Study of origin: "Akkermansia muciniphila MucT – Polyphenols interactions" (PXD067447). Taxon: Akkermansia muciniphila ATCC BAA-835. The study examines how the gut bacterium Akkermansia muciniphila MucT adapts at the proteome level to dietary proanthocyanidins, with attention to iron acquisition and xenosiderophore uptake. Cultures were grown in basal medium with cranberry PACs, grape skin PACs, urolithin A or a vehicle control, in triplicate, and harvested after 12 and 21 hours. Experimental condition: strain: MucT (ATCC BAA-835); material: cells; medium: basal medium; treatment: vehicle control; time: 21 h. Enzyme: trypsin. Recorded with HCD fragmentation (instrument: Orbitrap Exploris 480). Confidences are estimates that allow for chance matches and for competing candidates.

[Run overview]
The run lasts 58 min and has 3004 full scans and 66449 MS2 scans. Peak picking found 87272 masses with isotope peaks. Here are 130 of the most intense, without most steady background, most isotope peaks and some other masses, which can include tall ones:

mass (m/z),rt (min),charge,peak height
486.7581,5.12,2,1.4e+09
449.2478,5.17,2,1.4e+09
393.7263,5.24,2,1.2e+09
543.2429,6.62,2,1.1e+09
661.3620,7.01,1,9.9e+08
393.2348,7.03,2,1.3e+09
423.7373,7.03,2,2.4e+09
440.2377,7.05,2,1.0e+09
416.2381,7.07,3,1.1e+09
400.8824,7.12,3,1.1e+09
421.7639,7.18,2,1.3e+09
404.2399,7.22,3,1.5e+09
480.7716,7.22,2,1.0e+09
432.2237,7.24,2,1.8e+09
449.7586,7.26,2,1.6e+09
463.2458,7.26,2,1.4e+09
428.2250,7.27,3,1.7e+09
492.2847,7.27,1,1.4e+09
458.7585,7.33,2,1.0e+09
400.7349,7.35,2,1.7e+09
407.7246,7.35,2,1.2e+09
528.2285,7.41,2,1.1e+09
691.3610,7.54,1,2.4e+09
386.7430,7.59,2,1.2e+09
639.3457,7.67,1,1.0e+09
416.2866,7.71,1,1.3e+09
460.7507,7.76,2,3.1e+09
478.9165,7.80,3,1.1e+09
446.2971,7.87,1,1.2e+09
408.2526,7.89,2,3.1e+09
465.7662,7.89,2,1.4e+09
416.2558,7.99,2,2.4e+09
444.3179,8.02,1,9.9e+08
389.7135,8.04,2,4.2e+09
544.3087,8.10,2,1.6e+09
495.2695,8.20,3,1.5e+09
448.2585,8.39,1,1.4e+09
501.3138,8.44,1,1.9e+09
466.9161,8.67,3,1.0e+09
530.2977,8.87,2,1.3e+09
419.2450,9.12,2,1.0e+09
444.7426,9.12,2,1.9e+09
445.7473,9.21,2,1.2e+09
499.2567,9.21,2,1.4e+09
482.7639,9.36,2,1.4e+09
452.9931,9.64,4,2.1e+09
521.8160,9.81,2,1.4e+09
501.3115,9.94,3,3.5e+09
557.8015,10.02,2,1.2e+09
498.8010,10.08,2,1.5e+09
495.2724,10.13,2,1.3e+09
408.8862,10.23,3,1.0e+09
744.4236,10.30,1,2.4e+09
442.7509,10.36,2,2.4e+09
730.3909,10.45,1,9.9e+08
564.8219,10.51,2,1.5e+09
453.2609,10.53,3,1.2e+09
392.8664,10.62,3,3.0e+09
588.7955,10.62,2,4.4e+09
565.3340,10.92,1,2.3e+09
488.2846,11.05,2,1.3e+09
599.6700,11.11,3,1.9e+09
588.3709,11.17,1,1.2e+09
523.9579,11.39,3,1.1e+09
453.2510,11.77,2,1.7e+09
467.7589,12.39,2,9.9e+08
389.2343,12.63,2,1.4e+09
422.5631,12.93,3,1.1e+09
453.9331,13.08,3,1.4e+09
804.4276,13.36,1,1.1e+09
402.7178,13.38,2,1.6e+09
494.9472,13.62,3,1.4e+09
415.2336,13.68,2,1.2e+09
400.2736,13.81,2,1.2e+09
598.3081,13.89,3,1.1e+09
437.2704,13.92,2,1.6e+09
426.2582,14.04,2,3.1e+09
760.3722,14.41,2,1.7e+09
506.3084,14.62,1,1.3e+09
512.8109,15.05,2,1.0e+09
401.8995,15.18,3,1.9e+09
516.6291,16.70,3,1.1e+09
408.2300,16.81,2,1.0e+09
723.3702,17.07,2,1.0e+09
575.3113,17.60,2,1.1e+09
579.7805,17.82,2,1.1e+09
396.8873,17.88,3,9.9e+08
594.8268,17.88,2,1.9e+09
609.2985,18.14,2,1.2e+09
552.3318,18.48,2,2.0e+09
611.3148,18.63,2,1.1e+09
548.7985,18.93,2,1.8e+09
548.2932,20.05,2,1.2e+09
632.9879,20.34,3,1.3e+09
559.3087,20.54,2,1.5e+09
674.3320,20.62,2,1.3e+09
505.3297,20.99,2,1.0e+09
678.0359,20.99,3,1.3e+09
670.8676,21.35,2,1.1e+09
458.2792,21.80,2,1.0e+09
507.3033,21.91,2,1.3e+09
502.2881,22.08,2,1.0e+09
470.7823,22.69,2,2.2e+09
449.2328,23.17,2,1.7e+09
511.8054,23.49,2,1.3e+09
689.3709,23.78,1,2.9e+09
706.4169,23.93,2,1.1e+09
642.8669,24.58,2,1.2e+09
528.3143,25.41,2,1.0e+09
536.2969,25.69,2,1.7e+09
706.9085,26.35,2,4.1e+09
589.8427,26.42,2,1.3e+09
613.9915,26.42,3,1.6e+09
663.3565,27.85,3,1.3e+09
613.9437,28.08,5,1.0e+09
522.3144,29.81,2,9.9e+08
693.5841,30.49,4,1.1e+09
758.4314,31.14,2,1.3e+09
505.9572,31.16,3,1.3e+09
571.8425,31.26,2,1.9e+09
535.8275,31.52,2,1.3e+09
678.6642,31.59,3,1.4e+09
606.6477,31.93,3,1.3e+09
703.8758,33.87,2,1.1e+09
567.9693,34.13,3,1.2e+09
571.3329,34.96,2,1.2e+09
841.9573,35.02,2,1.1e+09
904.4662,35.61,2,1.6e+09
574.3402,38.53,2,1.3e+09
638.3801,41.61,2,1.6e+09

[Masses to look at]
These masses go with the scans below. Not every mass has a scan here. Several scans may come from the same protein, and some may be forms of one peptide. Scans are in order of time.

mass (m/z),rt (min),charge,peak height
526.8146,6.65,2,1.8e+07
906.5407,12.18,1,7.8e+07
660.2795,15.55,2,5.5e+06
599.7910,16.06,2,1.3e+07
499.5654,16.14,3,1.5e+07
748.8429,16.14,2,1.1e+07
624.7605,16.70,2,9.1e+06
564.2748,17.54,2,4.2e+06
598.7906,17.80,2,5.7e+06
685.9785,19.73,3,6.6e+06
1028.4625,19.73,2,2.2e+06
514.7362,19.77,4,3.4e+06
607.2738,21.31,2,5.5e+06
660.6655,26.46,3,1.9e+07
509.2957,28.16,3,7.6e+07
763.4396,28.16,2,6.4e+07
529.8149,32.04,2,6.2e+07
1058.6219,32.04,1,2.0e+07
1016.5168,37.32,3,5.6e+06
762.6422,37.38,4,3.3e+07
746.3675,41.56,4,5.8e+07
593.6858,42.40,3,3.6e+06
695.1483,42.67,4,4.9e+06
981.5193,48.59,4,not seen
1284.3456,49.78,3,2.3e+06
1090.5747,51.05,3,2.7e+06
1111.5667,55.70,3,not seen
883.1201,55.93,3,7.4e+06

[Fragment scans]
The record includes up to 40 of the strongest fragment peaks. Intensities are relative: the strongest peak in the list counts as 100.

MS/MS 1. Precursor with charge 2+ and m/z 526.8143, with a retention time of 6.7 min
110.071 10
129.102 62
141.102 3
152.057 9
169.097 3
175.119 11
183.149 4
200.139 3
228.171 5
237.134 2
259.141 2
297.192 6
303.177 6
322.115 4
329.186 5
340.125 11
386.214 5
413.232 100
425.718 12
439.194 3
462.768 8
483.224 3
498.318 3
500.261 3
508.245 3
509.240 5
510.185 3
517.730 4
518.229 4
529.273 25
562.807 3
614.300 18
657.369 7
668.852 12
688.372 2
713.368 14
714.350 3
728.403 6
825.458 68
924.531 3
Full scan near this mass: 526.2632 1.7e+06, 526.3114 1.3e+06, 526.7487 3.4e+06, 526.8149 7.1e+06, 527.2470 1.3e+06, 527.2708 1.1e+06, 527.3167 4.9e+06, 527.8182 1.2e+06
Proposed sequence: KVPAKPEQR - 0.99
Source protein: Pyrophosphate--fructose 6-phosphate 1-phosphotransferase (pfp, B2UM45)
Fragment matches:
175.119,y1
303.177,y2
529.273,y4
657.369,y5
329.186,y5^2
728.403,y6
825.458,y7
413.232,y7^2
924.531,y8
462.768,y8^2
228.171,b2
141.102,int(PA-CO)
169.097,int(PA)
200.139,int(AK)
297.192,int(PAK)

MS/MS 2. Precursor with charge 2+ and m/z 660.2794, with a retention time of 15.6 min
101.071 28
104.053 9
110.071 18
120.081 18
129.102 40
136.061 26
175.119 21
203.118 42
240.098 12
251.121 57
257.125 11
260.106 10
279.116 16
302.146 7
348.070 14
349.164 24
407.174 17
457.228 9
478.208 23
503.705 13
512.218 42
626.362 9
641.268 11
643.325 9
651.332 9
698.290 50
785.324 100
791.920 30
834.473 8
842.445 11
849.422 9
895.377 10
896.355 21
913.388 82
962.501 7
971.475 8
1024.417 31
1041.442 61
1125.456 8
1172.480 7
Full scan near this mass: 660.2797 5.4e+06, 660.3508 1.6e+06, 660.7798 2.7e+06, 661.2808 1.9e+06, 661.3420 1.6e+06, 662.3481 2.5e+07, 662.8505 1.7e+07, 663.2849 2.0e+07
Proposed sequence: FMQQSGYEC[+71.0371]R - 0.90
Source protein: Pyrophosphate--fructose 6-phosphate 1-phosphotransferase (pfp, B2UM45)
Fragment matches:
175.119,y1
349.164,y2
478.208,y3
641.268,y4
698.290,y5
785.324,y6
913.388,y7
1041.442,y8
1172.480,y9
279.116,b2
407.174,b3
895.377,y7-H2O
896.355,y7-NH3
1024.417,y8-NH3
512.218,y8-H2O^2
251.121,a2
257.125,int(QQ)
260.106,int(MQ)
101.071,Q immonium
104.053,M immonium
120.081,F immonium

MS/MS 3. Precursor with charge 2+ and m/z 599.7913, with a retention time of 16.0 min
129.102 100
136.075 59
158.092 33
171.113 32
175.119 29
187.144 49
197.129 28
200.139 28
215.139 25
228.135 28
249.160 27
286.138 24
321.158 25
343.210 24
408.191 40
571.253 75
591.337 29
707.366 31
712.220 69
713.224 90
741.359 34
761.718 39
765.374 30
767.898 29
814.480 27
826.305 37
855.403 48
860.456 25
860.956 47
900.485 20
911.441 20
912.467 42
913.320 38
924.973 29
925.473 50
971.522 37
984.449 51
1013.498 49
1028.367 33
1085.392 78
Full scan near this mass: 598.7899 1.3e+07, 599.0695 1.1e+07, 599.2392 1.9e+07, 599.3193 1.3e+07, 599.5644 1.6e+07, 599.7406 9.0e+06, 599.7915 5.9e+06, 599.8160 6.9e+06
Proposed sequence: ITENGIYSC[+71.0371]K - 0.75
Source protein: Pyrophosphate--fructose 6-phosphate 1-phosphotransferase (pfp, B2UM45), if the peptide is right
Fragment matches:
321.158,y2
408.191,y3
571.253,y4
741.359,y6
855.403,y7
984.449,y8
215.139,b2
129.102,y1-H2O
197.129,b2-H2O
187.144,a2
136.075,Y immonium

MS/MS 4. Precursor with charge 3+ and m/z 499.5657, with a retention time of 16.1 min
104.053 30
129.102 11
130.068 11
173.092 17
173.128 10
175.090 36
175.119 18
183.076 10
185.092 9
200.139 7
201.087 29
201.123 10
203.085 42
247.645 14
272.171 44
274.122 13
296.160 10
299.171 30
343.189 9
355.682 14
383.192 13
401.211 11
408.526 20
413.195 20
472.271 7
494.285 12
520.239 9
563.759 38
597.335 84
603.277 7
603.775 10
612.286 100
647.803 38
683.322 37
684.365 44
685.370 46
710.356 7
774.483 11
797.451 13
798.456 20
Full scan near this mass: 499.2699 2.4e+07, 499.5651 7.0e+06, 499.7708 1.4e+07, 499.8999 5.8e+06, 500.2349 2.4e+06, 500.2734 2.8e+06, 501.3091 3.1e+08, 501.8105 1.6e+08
Proposed sequence: MAAPSVDDTDYRR - 0.99
Source protein: Pyrophosphate--fructose 6-phosphate 1-phosphotransferase (pfp, B2UM45)
Fragment matches:
175.119,y1
494.285,y3
247.645,y3^2
710.356,y5
355.682,y5^2
413.195,y6^2
520.239,y8^2
563.759,y9^2
612.286,y10^2
408.526,y10^3
647.803,y11^2
683.322,y12^2
203.085,b2
274.122,b3
603.277,y10-H2O^2
603.775,y10-NH3^2
175.090,a2
185.092,int(PS)
104.053,M immonium
Likely interfering peptide: EALSPVEPR, charge 2, m/z 499.27; its peaks: b2 201.087, y2 272.171, y3 401.211, y5 597.335, y6 684.365, y7 797.451

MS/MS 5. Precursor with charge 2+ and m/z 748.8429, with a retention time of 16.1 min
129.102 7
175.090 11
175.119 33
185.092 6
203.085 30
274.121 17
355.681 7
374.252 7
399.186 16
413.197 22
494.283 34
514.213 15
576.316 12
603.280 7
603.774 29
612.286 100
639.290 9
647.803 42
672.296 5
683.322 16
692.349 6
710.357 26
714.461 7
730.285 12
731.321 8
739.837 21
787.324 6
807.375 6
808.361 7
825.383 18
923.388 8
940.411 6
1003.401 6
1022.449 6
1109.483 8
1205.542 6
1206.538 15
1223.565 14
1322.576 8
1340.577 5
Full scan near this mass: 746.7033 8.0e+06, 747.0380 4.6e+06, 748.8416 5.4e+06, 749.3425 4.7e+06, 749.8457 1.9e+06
Same neutral mass as scan 4, at another charge and at about the same time. Recurring here: that scan's b3, y1, y3, y5, y6^2, y10^2, y11^2 and y12^2.
Proposed sequence: MAAPSVDDTDYRR - 0.99
Source protein: Pyrophosphate--fructose 6-phosphate 1-phosphotransferase (pfp, B2UM45)
Fragment matches:
175.119,y1
494.283,y3
710.357,y5
825.383,y6
413.197,y6^2
940.411,y7
1223.565,y10
612.286,y10^2
647.803,y11^2
683.322,y12^2
203.085,b2
274.121,b3
672.296,b7
787.324,b8
1003.401,b10
1322.576,b12
692.349,y5-H2O
807.375,y6-H2O
808.361,y6-NH3
923.388,y7-NH3
1022.449,y8-NH3
1109.483,y9-NH3
1205.542,y10-H2O
1206.538,y10-NH3
603.280,y10-H2O^2
603.774,y10-NH3^2
639.290,y11-NH3^2
175.090,a2
739.837,parent-H2O^2
185.092,int(PS)
399.186,int(PSVD)
514.213,int(PSVDD)

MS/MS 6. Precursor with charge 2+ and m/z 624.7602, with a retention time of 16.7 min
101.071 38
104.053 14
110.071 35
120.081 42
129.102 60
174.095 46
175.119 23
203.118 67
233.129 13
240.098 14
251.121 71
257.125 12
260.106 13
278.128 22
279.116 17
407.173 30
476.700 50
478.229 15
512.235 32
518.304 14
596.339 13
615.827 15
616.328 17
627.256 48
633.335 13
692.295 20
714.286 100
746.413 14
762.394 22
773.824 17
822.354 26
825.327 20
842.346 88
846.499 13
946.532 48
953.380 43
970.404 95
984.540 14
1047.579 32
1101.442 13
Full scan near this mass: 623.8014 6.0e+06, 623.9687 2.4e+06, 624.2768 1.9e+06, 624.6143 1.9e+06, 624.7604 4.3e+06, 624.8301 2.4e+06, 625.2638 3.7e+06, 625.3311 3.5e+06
Compared with scan 2, the neutral mass is about 71.04 Da lighter. Shared peaks include that scan's b2, b3 and y1. Moved by the same mass: that scan's y2 to 278.128, y5 to 627.256, y6 to 714.286, y8 to 970.404, y9 to 1101.442.
Proposed sequence: FMQQSGYECR - 0.99
Source protein: Pyrophosphate--fructose 6-phosphate 1-phosphotransferase (pfp, B2UM45)
Fragment matches:
175.119,y1
278.128,y2
627.256,y5
714.286,y6
970.404,y8
1101.442,y9
279.116,b2
407.173,b3
842.346,b7
476.700,y8-H2O^2
825.327,b7-NH3
953.380,b8-H2O
251.121,a2
257.125,int(QQ)
260.106,int(MQ)
101.071,Q immonium
104.053,M immonium
120.081,F immonium

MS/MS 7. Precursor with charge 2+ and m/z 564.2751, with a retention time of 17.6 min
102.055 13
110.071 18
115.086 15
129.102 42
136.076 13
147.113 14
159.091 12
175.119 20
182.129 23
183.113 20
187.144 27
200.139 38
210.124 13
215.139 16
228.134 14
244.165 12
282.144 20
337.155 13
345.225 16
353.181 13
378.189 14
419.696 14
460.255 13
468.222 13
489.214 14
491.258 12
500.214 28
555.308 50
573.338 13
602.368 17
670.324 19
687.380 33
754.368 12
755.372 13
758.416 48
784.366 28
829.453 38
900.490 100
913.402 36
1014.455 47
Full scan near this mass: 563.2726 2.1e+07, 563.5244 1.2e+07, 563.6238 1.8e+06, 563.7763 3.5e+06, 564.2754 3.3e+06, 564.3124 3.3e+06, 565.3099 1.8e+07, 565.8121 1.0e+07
Proposed sequence: ITENGIYSCK - 0.99
Source protein: Pyrophosphate--fructose 6-phosphate 1-phosphotransferase (pfp, B2UM45)
Fragment matches:
147.113,y1
337.155,y3
500.214,y4
670.324,y6
784.366,y7
913.402,y8
1014.455,y9
215.139,b2
129.102,y1-H2O
187.144,a2
102.055,E immonium
136.076,Y immonium
Likely interfering peptide: QVAAANLDVAR, charge 2, m/z 564.31; its peaks: y1 175.119, b2 228.134, y3 345.225, y4 460.255, y5 573.338, y6 687.380, y7 758.416, y8 829.453, y9 900.490

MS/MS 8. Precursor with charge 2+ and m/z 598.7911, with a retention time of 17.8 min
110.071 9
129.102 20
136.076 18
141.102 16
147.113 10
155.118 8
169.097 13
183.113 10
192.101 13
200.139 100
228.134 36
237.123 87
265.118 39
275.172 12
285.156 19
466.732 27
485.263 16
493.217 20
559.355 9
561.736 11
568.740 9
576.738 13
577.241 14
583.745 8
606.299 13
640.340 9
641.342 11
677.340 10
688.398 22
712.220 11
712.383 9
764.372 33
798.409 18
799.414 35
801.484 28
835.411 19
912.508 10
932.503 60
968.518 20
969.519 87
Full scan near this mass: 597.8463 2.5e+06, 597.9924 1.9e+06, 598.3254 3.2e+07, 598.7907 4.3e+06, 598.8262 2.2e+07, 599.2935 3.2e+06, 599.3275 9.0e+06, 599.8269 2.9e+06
Proposed sequence: YTPASALGSC[+71.0371]R - 0.70
Source protein: Pyrophosphate--fructose 6-phosphate 1-phosphotransferase (pfp, B2UM45), if the peptide is right
Fragment matches:
493.217,y4
606.299,y5
677.340,y6
764.372,y7
835.411,y8
466.732,y9^2
265.118,b2
237.123,a2
136.076,Y immonium

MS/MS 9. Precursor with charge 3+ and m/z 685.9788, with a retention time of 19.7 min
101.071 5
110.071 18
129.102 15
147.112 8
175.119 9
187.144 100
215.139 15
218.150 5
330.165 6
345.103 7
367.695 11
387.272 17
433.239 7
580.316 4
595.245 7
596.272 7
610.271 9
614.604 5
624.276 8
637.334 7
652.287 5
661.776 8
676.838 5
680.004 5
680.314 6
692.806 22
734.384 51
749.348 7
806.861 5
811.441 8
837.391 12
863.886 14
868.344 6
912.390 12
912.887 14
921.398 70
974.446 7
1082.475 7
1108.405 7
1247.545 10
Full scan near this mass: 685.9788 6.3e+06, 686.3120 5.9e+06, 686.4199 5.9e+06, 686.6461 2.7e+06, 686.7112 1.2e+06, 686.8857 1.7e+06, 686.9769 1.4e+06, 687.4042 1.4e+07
Proposed sequence: TIDNDLHGTDHCPGFGSAAK - 0.99
Source protein: Pyrophosphate--fructose 6-phosphate 1-phosphotransferase (pfp, B2UM45)
Fragment matches:
147.112,y1
218.150,y2
433.239,y5
580.316,y6
637.334,y7
734.384,y8
367.695,y8^2
837.391,y9
974.446,y10
1247.545,y13
624.276,y13^2
692.806,y14^2
749.348,y15^2
806.861,y16^2
863.886,y17^2
921.398,y18^2
614.604,y18^3
215.139,b2
330.165,b3
1082.475,b10
610.271,b11^2
661.776,b12^2
129.102,y1-H2O
912.390,y18-H2O^2
912.887,y18-NH3^2
187.144,a2
345.103,int(DND)
110.071,H immonium

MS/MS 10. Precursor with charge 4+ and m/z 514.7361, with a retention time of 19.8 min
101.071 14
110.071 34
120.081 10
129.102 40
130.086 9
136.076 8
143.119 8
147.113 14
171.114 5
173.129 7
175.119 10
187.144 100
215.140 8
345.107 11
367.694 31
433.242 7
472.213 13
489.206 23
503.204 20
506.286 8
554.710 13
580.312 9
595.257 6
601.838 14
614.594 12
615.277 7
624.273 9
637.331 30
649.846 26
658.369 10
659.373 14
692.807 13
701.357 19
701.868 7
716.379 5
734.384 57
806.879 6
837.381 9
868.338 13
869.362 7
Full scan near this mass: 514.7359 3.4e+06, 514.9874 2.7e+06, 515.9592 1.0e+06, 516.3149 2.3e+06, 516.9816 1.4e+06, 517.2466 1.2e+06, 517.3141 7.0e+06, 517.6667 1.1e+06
Same neutral mass as scan 9, in a different charge state and at about the same time. Recurring here: that scan's y6, y7, y8, y8^2, y9, y13^2, y14^2 and y18^3.
Proposed sequence: TIDNDLHGTDHCPGFGSAAK - 0.90
Source protein: Pyrophosphate--fructose 6-phosphate 1-phosphotransferase (pfp, B2UM45)
Fragment matches:
147.113,y1
433.242,y5
580.312,y6
637.331,y7
734.384,y8
367.694,y8^2
837.381,y9
624.273,y13^2
692.807,y14^2
614.594,y18^3
215.140,b2
129.102,y1-H2O
130.086,y1-NH3
716.379,y8-H2O
615.277,y13-H2O^2
187.144,a2
345.107,int(DND)
110.071,H immonium
120.081,F immonium

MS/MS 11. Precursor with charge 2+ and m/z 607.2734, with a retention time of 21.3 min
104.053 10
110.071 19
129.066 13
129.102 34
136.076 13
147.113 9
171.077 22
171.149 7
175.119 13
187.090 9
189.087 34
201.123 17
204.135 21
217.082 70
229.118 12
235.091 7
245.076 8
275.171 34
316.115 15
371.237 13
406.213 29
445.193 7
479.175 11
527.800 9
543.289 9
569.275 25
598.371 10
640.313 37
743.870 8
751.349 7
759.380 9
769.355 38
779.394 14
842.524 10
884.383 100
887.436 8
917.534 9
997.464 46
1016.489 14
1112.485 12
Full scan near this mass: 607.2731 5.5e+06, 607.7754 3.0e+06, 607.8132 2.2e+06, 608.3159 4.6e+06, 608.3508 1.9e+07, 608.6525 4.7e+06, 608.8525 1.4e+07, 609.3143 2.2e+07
Proposed sequence: TDIDEAYMAGK - 0.99
Source protein: Pyrophosphate--fructose 6-phosphate 1-phosphotransferase (pfp, B2UM45)
Fragment matches:
147.113,y1
204.135,y2
275.171,y3
406.213,y4
569.275,y5
640.313,y6
769.355,y7
884.383,y8
997.464,y9
1112.485,y10
217.082,b2
445.193,b4
129.102,y1-H2O
751.349,y7-H2O
189.087,a2
129.066,int(AG)
201.123,int(DI-CO)
229.118,int(DI)
245.076,int(DE)
316.115,int(DEA)
479.175,int(DEAY)
104.053,M immonium
136.076,Y immonium

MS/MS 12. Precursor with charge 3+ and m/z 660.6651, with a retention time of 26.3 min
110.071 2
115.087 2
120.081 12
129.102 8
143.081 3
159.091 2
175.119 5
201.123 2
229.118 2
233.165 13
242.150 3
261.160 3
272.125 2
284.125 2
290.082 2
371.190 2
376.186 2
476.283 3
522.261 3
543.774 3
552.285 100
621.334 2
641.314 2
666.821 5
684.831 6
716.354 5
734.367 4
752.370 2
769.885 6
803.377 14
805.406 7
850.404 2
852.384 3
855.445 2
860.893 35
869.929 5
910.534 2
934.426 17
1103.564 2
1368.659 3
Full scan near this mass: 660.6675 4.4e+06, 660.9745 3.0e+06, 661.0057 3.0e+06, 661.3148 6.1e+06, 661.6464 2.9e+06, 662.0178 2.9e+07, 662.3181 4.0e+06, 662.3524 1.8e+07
Proposed sequence: AAVEAAVSGQTDKMVAFER - 0.99
Source protein: Pyrophosphate--fructose 6-phosphate 1-phosphotransferase (pfp, B2UM45)
Fragment matches:
175.119,y1
522.261,y4
621.334,y5
752.370,y6
641.314,y11^2
1368.659,y12
684.831,y12^2
734.367,y13^2
769.885,y14^2
805.406,y15^2
869.929,y16^2
143.081,b2
242.150,b3
371.190,b4
115.087,a2
272.125,int(EAA)
120.081,F immonium

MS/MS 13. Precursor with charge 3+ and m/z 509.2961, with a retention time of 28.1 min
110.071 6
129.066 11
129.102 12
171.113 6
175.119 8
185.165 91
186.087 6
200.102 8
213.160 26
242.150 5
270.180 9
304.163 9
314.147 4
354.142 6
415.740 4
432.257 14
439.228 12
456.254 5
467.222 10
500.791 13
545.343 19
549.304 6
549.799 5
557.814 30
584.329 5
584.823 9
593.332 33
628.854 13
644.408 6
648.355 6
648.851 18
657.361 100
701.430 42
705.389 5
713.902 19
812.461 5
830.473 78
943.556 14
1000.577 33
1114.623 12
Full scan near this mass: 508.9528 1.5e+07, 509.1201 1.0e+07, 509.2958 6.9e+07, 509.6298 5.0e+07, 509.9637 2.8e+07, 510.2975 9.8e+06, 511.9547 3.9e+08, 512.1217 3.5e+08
Proposed sequence: VLGAANGIEGVLKER - 0.99
Source protein: Pyrophosphate--fructose 6-phosphate 1-phosphotransferase (pfp, B2UM45)
Fragment matches:
175.119,y1
304.163,y2
432.257,y3
545.343,y4
644.408,y5
701.430,y6
830.473,y7
415.740,y7^2
943.556,y8
1000.577,y9
500.791,y9^2
1114.623,y10
557.814,y10^2
593.332,y11^2
628.854,y12^2
657.361,y13^2
713.902,y14^2
213.160,b2
270.180,b3
812.461,y7-H2O
549.304,y10-NH3^2
584.329,y11-H2O^2
584.823,y11-NH3^2
648.355,y13-H2O^2
648.851,y13-NH3^2
705.389,y14-NH3^2
185.165,a2
129.066,int(GA)
171.113,int(LG)
186.087,int(AN)
200.102,int(GAA)
242.150,int(LGA)
314.147,int(GAAN)

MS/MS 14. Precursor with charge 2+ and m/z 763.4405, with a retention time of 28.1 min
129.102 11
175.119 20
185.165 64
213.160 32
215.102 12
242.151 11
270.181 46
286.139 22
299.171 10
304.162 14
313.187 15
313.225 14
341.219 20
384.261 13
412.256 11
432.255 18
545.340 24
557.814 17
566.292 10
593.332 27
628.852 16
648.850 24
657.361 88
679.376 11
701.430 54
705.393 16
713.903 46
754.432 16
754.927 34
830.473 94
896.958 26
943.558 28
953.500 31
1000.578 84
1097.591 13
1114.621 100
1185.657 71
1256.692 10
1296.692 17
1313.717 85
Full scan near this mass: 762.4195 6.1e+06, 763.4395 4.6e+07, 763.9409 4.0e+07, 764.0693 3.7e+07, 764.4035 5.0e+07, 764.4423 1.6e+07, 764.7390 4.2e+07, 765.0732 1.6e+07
Same neutral mass as scan 13, at another charge and at about the same time. Shared peaks include that scan's y8, y9, y10, y10^2, y11^2, y12^2, y13^2 and y14^2.
Proposed sequence: VLGAANGIEGVLKER - 0.99
Source protein: Pyrophosphate--fructose 6-phosphate 1-phosphotransferase (pfp, B2UM45)
Fragment matches:
175.119,y1
304.162,y2
432.255,y3
545.340,y4
701.430,y6
830.473,y7
943.558,y8
1000.578,y9
1114.621,y10
557.814,y10^2
1185.657,y11
593.332,y11^2
1256.692,y12
628.852,y12^2
1313.717,y13
657.361,y13^2
713.903,y14^2
213.160,b2
270.181,b3
341.219,b4
412.256,b5
1097.591,y10-NH3
1296.692,y13-NH3
648.850,y13-NH3^2
705.393,y14-NH3^2
566.292,b7-NH3
679.376,b8-NH3
185.165,a2
313.225,a4
384.261,a5
754.432,parent-H2O^2
754.927,parent-NH3^2
242.151,int(LGA)
286.139,int(EGV)
313.187,int(LGAA)

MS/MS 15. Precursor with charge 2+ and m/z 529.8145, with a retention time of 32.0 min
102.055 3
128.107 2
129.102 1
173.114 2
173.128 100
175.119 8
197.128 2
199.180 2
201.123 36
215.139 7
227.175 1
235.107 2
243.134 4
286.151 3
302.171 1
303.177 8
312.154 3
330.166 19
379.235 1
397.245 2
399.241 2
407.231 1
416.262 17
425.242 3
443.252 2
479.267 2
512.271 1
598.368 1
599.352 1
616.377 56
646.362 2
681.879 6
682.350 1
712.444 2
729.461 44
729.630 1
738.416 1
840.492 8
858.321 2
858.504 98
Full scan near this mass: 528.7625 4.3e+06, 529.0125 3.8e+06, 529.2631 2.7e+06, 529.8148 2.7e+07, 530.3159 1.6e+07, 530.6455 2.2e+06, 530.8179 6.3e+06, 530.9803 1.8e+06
Proposed sequence: SIELSLLQR - 0.99
Source protein: Pyrophosphate--fructose 6-phosphate 1-phosphotransferase (pfp, B2UM45)
Fragment matches:
175.119,y1
303.177,y2
416.262,y3
616.377,y5
729.461,y6
858.504,y7
201.123,b2
330.166,b3
443.252,b4
286.151,y2-NH3
598.368,y5-H2O
599.352,y5-NH3
840.492,y7-H2O
312.154,b3-H2O
425.242,b4-H2O
512.271,b5-H2O
173.128,a2
302.171,a3
199.180,int(LL-CO)
215.139,int(IE-CO)
227.175,int(LL)
243.134,int(IE)
102.055,E immonium

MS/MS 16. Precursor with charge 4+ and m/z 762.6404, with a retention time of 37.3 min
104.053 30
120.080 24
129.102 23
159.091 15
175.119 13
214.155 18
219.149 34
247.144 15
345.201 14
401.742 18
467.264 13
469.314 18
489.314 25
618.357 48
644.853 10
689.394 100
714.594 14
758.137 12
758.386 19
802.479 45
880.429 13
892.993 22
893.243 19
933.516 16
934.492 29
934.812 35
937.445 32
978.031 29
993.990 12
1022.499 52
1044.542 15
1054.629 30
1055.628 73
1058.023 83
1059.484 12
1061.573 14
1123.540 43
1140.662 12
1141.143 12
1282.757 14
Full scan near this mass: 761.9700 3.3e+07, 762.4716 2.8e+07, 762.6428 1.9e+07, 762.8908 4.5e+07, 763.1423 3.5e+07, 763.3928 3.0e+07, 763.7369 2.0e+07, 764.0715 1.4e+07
Proposed sequence: FVAESGDRDVFGHTQLGGLGAMLAESVKR - 0.90
Source protein: Pyrophosphate--fructose 6-phosphate 1-phosphotransferase (pfp, B2UM45)
Fragment matches:
175.119,y1
489.314,y4
618.357,y5
689.394,y6
345.201,y6^2
802.479,y7
401.742,y7^2
933.516,y8
467.264,y8^2
1061.573,y10
644.853,y13^2
247.144,b2
880.429,b16^2
937.445,b18^2
993.990,b19^2
1022.499,b20^2
1058.023,b21^2
1123.540,b22^2
1044.542,y10-NH3
1059.484,b10-NH3
219.149,a2
758.137,parent-H2O^4
758.386,parent-NH3^4
104.053,M immonium
120.080,F immonium

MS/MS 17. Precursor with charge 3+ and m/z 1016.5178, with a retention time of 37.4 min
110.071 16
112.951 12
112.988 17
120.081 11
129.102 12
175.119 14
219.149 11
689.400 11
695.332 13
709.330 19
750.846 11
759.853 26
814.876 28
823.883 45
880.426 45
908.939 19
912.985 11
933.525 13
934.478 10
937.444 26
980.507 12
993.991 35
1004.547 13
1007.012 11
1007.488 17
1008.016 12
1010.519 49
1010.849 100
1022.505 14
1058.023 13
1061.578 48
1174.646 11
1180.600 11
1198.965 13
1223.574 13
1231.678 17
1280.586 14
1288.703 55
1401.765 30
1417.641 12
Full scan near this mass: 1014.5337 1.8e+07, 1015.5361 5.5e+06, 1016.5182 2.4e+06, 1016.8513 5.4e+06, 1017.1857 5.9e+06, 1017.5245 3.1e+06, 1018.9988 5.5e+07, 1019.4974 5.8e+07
The same neutral mass as scan 16, in a different charge state and at about the same time. Recurring here: scan 16's b18^2, b19^2, b20^2, b21^2, y1, y6, y8 and y10.
Proposed sequence: FVAESGDRDVFGHTQLGGLGAMLAESVKR - 0.90
Source protein: Pyrophosphate--fructose 6-phosphate 1-phosphotransferase (pfp, B2UM45)
Fragment matches:
175.119,y1
689.400,y6
933.525,y8
1004.547,y9
1061.578,y10
1174.646,y11
1231.678,y12
1288.703,y13
1401.765,y14
912.985,y18^2
934.478,y27^3
1223.574,b11
1280.586,b12
1417.641,b13
709.330,b13^2
759.853,b14^2
823.883,b15^2
880.426,b16^2
908.939,b17^2
937.444,b18^2
993.991,b19^2
1022.505,b20^2
1058.023,b21^2
750.846,b14-H2O^2
814.876,b15-H2O^2
219.149,a2
1010.519,parent-H2O^3
1010.849,parent-NH3^3
110.071,H immonium
120.081,F immonium

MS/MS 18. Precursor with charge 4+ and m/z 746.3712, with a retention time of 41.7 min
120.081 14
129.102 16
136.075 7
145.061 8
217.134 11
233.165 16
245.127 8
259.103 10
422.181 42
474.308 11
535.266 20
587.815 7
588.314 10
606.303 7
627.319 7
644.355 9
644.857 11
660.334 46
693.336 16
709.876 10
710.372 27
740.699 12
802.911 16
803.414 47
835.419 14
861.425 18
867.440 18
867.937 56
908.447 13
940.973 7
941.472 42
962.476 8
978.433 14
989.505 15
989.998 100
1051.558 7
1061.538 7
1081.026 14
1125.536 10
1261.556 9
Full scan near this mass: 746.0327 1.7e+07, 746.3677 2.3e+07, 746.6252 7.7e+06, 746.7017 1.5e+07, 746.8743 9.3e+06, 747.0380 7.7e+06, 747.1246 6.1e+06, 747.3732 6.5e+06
Proposed sequence: LFDMAREDPGELELLKYTPASALGSCR - 0.90
Source protein: Pyrophosphate--fructose 6-phosphate 1-phosphotransferase (pfp, B2UM45)
Fragment matches:
422.181,y4
535.266,y5
606.303,y6
693.336,y7
861.425,y9
962.476,y10
1125.536,y11
627.319,y12^2
978.433,b8
1261.556,b11
1061.538,b18^2
233.165,a2
120.081,F immonium
136.075,Y immonium

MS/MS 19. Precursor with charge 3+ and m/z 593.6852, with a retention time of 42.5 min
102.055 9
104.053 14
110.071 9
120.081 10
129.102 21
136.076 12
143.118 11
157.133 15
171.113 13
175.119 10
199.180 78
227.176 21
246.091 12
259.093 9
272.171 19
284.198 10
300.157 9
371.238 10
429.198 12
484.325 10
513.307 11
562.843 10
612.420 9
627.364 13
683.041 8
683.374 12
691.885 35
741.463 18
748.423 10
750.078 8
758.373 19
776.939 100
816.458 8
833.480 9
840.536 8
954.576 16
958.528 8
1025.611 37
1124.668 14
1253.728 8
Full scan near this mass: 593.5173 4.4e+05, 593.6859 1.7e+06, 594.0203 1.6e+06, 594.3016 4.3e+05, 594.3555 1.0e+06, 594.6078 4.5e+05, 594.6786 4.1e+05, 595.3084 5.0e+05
Proposed sequence: LIGLEEVANVEKLVPR - 0.99
Source protein: Pyrophosphate--fructose 6-phosphate 1-phosphotransferase (pfp, B2UM45)
Fragment matches:
175.119,y1
272.171,y2
371.238,y3
484.325,y4
612.420,y5
741.463,y6
840.536,y7
954.576,y8
1025.611,y9
513.307,y9^2
1124.668,y10
562.843,y10^2
1253.728,y11
627.364,y11^2
691.885,y12^2
748.423,y13^2
776.939,y14^2
833.480,y15^2
227.176,b2
284.198,b3
683.374,y12-NH3^2
199.180,a2
143.118,int(IG-CO)
171.113,int(IG)
259.093,int(EE)
300.157,int(GLE)
429.198,int(GLEE)
102.055,E immonium

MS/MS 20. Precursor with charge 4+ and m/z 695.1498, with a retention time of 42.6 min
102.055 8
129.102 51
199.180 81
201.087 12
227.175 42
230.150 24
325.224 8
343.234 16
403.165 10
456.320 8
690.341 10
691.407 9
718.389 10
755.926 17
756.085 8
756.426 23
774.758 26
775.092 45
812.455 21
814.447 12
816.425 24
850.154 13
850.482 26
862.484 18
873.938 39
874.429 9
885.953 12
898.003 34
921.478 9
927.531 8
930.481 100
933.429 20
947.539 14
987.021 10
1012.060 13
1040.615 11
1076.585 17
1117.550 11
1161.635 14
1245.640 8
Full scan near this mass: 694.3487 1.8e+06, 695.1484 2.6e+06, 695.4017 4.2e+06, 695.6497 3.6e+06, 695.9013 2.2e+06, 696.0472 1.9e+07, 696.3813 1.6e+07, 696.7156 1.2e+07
Proposed sequence: TKLIGLEEVANVEKLVPREWINAR - 0.90
Source protein: Pyrophosphate--fructose 6-phosphate 1-phosphotransferase (pfp, B2UM45)
Fragment matches:
691.407,y11^2
755.926,y12^2
862.484,y14^2
898.003,y15^2
947.539,y16^2
1012.060,y17^2
1076.585,y18^2
1161.635,y20^2
774.758,y20^3
812.455,y21^3
850.154,y22^3
230.150,b2
343.234,b3
456.320,b4
325.224,b3-H2O
102.055,E immonium
756.426,y12^2+i
775.092,y20^3+i
850.482,y22^3+i

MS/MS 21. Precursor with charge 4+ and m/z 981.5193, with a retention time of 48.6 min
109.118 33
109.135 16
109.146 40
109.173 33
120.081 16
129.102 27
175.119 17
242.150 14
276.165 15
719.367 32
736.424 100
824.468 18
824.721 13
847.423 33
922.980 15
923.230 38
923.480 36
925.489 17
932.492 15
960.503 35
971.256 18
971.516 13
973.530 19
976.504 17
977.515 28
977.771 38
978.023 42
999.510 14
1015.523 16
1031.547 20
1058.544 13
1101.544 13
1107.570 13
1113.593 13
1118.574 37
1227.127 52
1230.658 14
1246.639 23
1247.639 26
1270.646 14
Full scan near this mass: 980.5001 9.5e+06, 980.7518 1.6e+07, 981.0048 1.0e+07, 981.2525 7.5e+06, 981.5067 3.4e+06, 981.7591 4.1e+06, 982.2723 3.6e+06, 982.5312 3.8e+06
Proposed sequence: MNPLKGAC[+71.0371]IIGQSGGPTAVINASALGAIQSALQSEQVTR - 0.35
Source protein: Pyrophosphate--fructose 6-phosphate 1-phosphotransferase (pfp, B2UM45), if the peptide is right
Fragment matches:
175.119,y1
276.165,y2
719.367,y6
847.423,y7
960.503,y8
1031.547,y9
1118.574,y10
1246.639,y11
999.510,b9
1101.544,y10-NH3
971.516,a9
242.150,int(ALG)
1247.639,y11+i

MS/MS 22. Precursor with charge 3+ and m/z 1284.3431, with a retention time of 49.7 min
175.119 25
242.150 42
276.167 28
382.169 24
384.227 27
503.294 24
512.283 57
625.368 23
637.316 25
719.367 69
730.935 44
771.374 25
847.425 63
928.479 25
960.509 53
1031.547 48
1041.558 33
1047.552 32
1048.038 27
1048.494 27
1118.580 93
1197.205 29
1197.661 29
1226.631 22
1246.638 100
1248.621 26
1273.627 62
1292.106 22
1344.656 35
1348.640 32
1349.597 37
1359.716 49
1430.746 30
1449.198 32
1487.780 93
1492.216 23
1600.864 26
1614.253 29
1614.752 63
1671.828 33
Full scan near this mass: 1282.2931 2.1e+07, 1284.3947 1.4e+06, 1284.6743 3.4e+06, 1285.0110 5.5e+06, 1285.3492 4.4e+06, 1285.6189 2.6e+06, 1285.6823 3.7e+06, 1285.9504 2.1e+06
Proposed sequence: MNPLKGACIIGQSGGPTAVINASALGAIQTALQCEPVTR - 0.60
Source protein: a variant or close relative of Pyrophosphate--fructose 6-phosphate 1-phosphotransferase (pfp, B2UM45), if the peptide is right
Fragment matches:
175.119,y1
276.167,y2
928.479,b9
1041.558,b10
1226.631,b12
1047.552,b22^2
512.283,b10-H2O^2

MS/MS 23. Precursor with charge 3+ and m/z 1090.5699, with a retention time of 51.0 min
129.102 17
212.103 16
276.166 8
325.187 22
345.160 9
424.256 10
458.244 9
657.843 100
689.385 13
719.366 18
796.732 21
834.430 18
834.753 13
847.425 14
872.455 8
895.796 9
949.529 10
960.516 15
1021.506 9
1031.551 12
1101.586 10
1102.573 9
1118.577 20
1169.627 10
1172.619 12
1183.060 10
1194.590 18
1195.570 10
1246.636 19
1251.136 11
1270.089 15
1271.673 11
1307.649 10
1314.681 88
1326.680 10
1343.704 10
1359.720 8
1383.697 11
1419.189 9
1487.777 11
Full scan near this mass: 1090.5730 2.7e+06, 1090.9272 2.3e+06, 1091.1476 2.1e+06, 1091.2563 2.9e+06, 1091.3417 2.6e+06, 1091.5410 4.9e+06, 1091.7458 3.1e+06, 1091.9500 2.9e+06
Proposed sequence: GACIIGQSGGPTAVINASALGAIQSALQSEQVTR with an M+1 precursor - 0.70 / GACIIGQSGGPTAVIN[+0.9840]ASALGAIQSALQSEQVTR - 0.15
The 1 Da shift has two readings: isotope or deamidation.
Source protein: Pyrophosphate--fructose 6-phosphate 1-phosphotransferase (pfp, B2UM45)
Fragment matches under the best match:
276.166,y2
719.366,y6
847.425,y7
960.516,y8
1031.551,y9
1118.577,y10
1246.636,y11
1359.720,y12
1487.777,y14
345.160,b4
458.244,b5
1194.590,b14-H2O
1195.570,b14-NH3
212.103,int(GGP)

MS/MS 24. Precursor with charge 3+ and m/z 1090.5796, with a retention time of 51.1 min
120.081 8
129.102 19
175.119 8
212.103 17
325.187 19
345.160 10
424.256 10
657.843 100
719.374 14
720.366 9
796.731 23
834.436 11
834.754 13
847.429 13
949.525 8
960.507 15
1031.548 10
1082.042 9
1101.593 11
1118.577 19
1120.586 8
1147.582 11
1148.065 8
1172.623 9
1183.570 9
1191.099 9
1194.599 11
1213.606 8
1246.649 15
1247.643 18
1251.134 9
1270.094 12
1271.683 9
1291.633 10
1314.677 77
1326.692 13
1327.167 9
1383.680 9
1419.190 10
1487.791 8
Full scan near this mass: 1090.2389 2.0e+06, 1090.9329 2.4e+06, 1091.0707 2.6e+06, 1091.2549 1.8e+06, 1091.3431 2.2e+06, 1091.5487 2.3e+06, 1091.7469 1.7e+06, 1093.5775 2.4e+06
Proposed sequence: GACIIGQSGGPTAVINASALGAIQTALQCEPVTR with an M+2 precursor - 0.35 / LVAPLSSASFAGAVIM[+15.9949]PNLVPPVADAGAVQAYR with an M+1 precursor - 0.20
Different peptides fit this precursor.
Source protein: a variant or close relative of Pyrophosphate--fructose 6-phosphate 1-phosphotransferase (pfp, B2UM45), if the peptide is right
Fragment matches under the best match:
175.119,y1
345.160,b4
1194.599,b14-H2O

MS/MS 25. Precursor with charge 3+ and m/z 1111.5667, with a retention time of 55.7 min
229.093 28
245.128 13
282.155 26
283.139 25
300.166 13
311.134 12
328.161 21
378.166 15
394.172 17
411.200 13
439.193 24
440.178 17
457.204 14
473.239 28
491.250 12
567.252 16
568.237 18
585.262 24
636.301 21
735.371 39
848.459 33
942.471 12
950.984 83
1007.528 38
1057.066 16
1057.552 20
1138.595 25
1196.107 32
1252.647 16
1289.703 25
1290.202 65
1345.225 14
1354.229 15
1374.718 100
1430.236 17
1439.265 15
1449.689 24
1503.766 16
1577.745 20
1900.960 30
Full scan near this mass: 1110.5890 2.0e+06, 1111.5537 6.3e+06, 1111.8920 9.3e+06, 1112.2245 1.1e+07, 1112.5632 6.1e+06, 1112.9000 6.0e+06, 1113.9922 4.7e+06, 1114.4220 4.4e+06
Proposed sequence: GNGVEQPFIDYVLPLIQGETAMQKECSLPR - 0.90
Source protein: Pyrophosphate--fructose 6-phosphate 1-phosphotransferase (pfp, B2UM45)
Fragment matches:
1449.689,y13
1577.745,y14
1900.960,y17
950.984,y17^2
1007.528,y18^2
1057.066,y19^2
1138.595,y20^2
1196.107,y21^2
1252.647,y22^2
1374.718,y24^2
229.093,b3
328.161,b4
457.204,b5
585.262,b6
942.471,b9
1430.236,y25-NH3^2
311.134,b4-NH3
439.193,b5-H2O
440.178,b5-NH3
567.252,b6-H2O
568.237,b6-NH3
300.166,a4
245.128,int(PF)
378.166,int(DYV)
473.239,int(PFID)
491.250,int(IDYV)
636.301,int(PFIDY)
735.371,int(PFIDYV)

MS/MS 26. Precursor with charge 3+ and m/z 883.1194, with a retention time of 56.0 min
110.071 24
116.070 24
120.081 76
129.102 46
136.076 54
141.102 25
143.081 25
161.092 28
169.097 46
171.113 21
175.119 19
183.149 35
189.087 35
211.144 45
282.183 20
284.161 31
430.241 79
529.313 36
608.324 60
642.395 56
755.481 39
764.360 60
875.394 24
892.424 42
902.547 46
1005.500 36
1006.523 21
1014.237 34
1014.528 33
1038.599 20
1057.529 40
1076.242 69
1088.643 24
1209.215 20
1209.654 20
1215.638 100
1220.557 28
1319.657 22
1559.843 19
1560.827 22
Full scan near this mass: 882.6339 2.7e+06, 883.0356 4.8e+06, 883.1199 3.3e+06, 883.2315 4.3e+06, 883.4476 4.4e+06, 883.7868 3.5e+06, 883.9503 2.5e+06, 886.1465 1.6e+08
Compared with scan 25, the neutral mass is about 685.34 Da lighter. Moved by the same mass, divided by the ion's charge: that scan's y13 to 764.360 (y7 here), y14 to 892.424 (y8 here), y17 to 1215.638 (y11 here), y17^2 to 608.324 (y11^2 here).
Proposed sequence: GNGVEQPFIDYVLPLIQGETAMQK - 0.60
Source protein: Pyrophosphate--fructose 6-phosphate 1-phosphotransferase (pfp, B2UM45), if the peptide is right
Fragment matches:
764.360,y7
892.424,y8
1005.500,y9
1215.638,y11
608.324,y11^2
1220.557,b11
129.102,y1-H2O
875.394,y8-NH3
120.081,F immonium
136.076,Y immonium

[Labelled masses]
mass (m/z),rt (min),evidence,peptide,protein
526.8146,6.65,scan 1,KVPAKPEQR,pfp
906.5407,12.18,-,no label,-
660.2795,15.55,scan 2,FMQQSGYEC[+71.0371]R,pfp
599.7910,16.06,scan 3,ITENGIYSC[+71.0371]K (uncertain),"pfp, if the peptide is right"
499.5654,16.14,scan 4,MAAPSVDDTDYRR,pfp
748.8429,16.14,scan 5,MAAPSVDDTDYRR,pfp
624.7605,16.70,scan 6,FMQQSGYECR,pfp
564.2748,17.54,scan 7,ITENGIYSCK,pfp
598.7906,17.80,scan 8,YTPASALGSC[+71.0371]R (uncertain),"pfp, if the peptide is right"
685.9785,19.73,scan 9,TIDNDLHGTDHCPGFGSAAK,pfp
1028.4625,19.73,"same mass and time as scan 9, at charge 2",TIDNDLHGTDHCPGFGSAAK,pfp
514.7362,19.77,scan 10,TIDNDLHGTDHCPGFGSAAK,pfp
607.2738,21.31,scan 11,TDIDEAYMAGK,pfp
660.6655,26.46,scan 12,AAVEAAVSGQTDKMVAFER,pfp
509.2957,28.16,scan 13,VLGAANGIEGVLKER,pfp
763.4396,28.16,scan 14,VLGAANGIEGVLKER,pfp
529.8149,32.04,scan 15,SIELSLLQR,pfp
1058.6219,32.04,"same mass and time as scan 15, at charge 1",SIELSLLQR,pfp
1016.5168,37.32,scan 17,FVAESGDRDVFGHTQLGGLGAMLAESVKR,pfp
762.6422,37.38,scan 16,FVAESGDRDVFGHTQLGGLGAMLAESVKR,pfp
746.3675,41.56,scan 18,LFDMAREDPGELELLKYTPASALGSCR,pfp
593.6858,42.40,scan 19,LIGLEEVANVEKLVPR,pfp
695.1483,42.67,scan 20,TKLIGLEEVANVEKLVPREWINAR,pfp
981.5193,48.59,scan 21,MNPLKGAC[+71.0371]IIGQSGGPTAVINASALGAIQSALQSEQVTR (only a guess),"pfp, if the peptide is right"
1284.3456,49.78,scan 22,MNPLKGACIIGQSGGPTAVINASALGAIQTALQCEPVTR (uncertain),"a variant or close relative of pfp, if the peptide is right"
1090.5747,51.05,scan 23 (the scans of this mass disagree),GACIIGQSGGPTAVINASALGAIQSALQSEQVTR with an M+1 precursor (uncertain),pfp
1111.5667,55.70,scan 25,GNGVEQPFIDYVLPLIQGETAMQKECSLPR,pfp
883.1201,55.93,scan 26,GNGVEQPFIDYVLPLIQGETAMQK (uncertain),"pfp, if the peptide is right"

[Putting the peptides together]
- Scans 1, 2, 4, 5, 6, 7, 9, 10, 11, 12, 13, 14, 15, 16, 17, 18, 19, 20, 23 and 25: 15 peptides of Pyrophosphate--fructose 6-phosphate 1-phosphotransferase (pfp, B2UM45). These scans cover residues 6-81, 84-96, 127-136, 143-162, 254-282, 290-298, 307-400 and 406-414 of its 414 residues. Scans 3, 8, 21, 22, 24 and 26 may belong here too.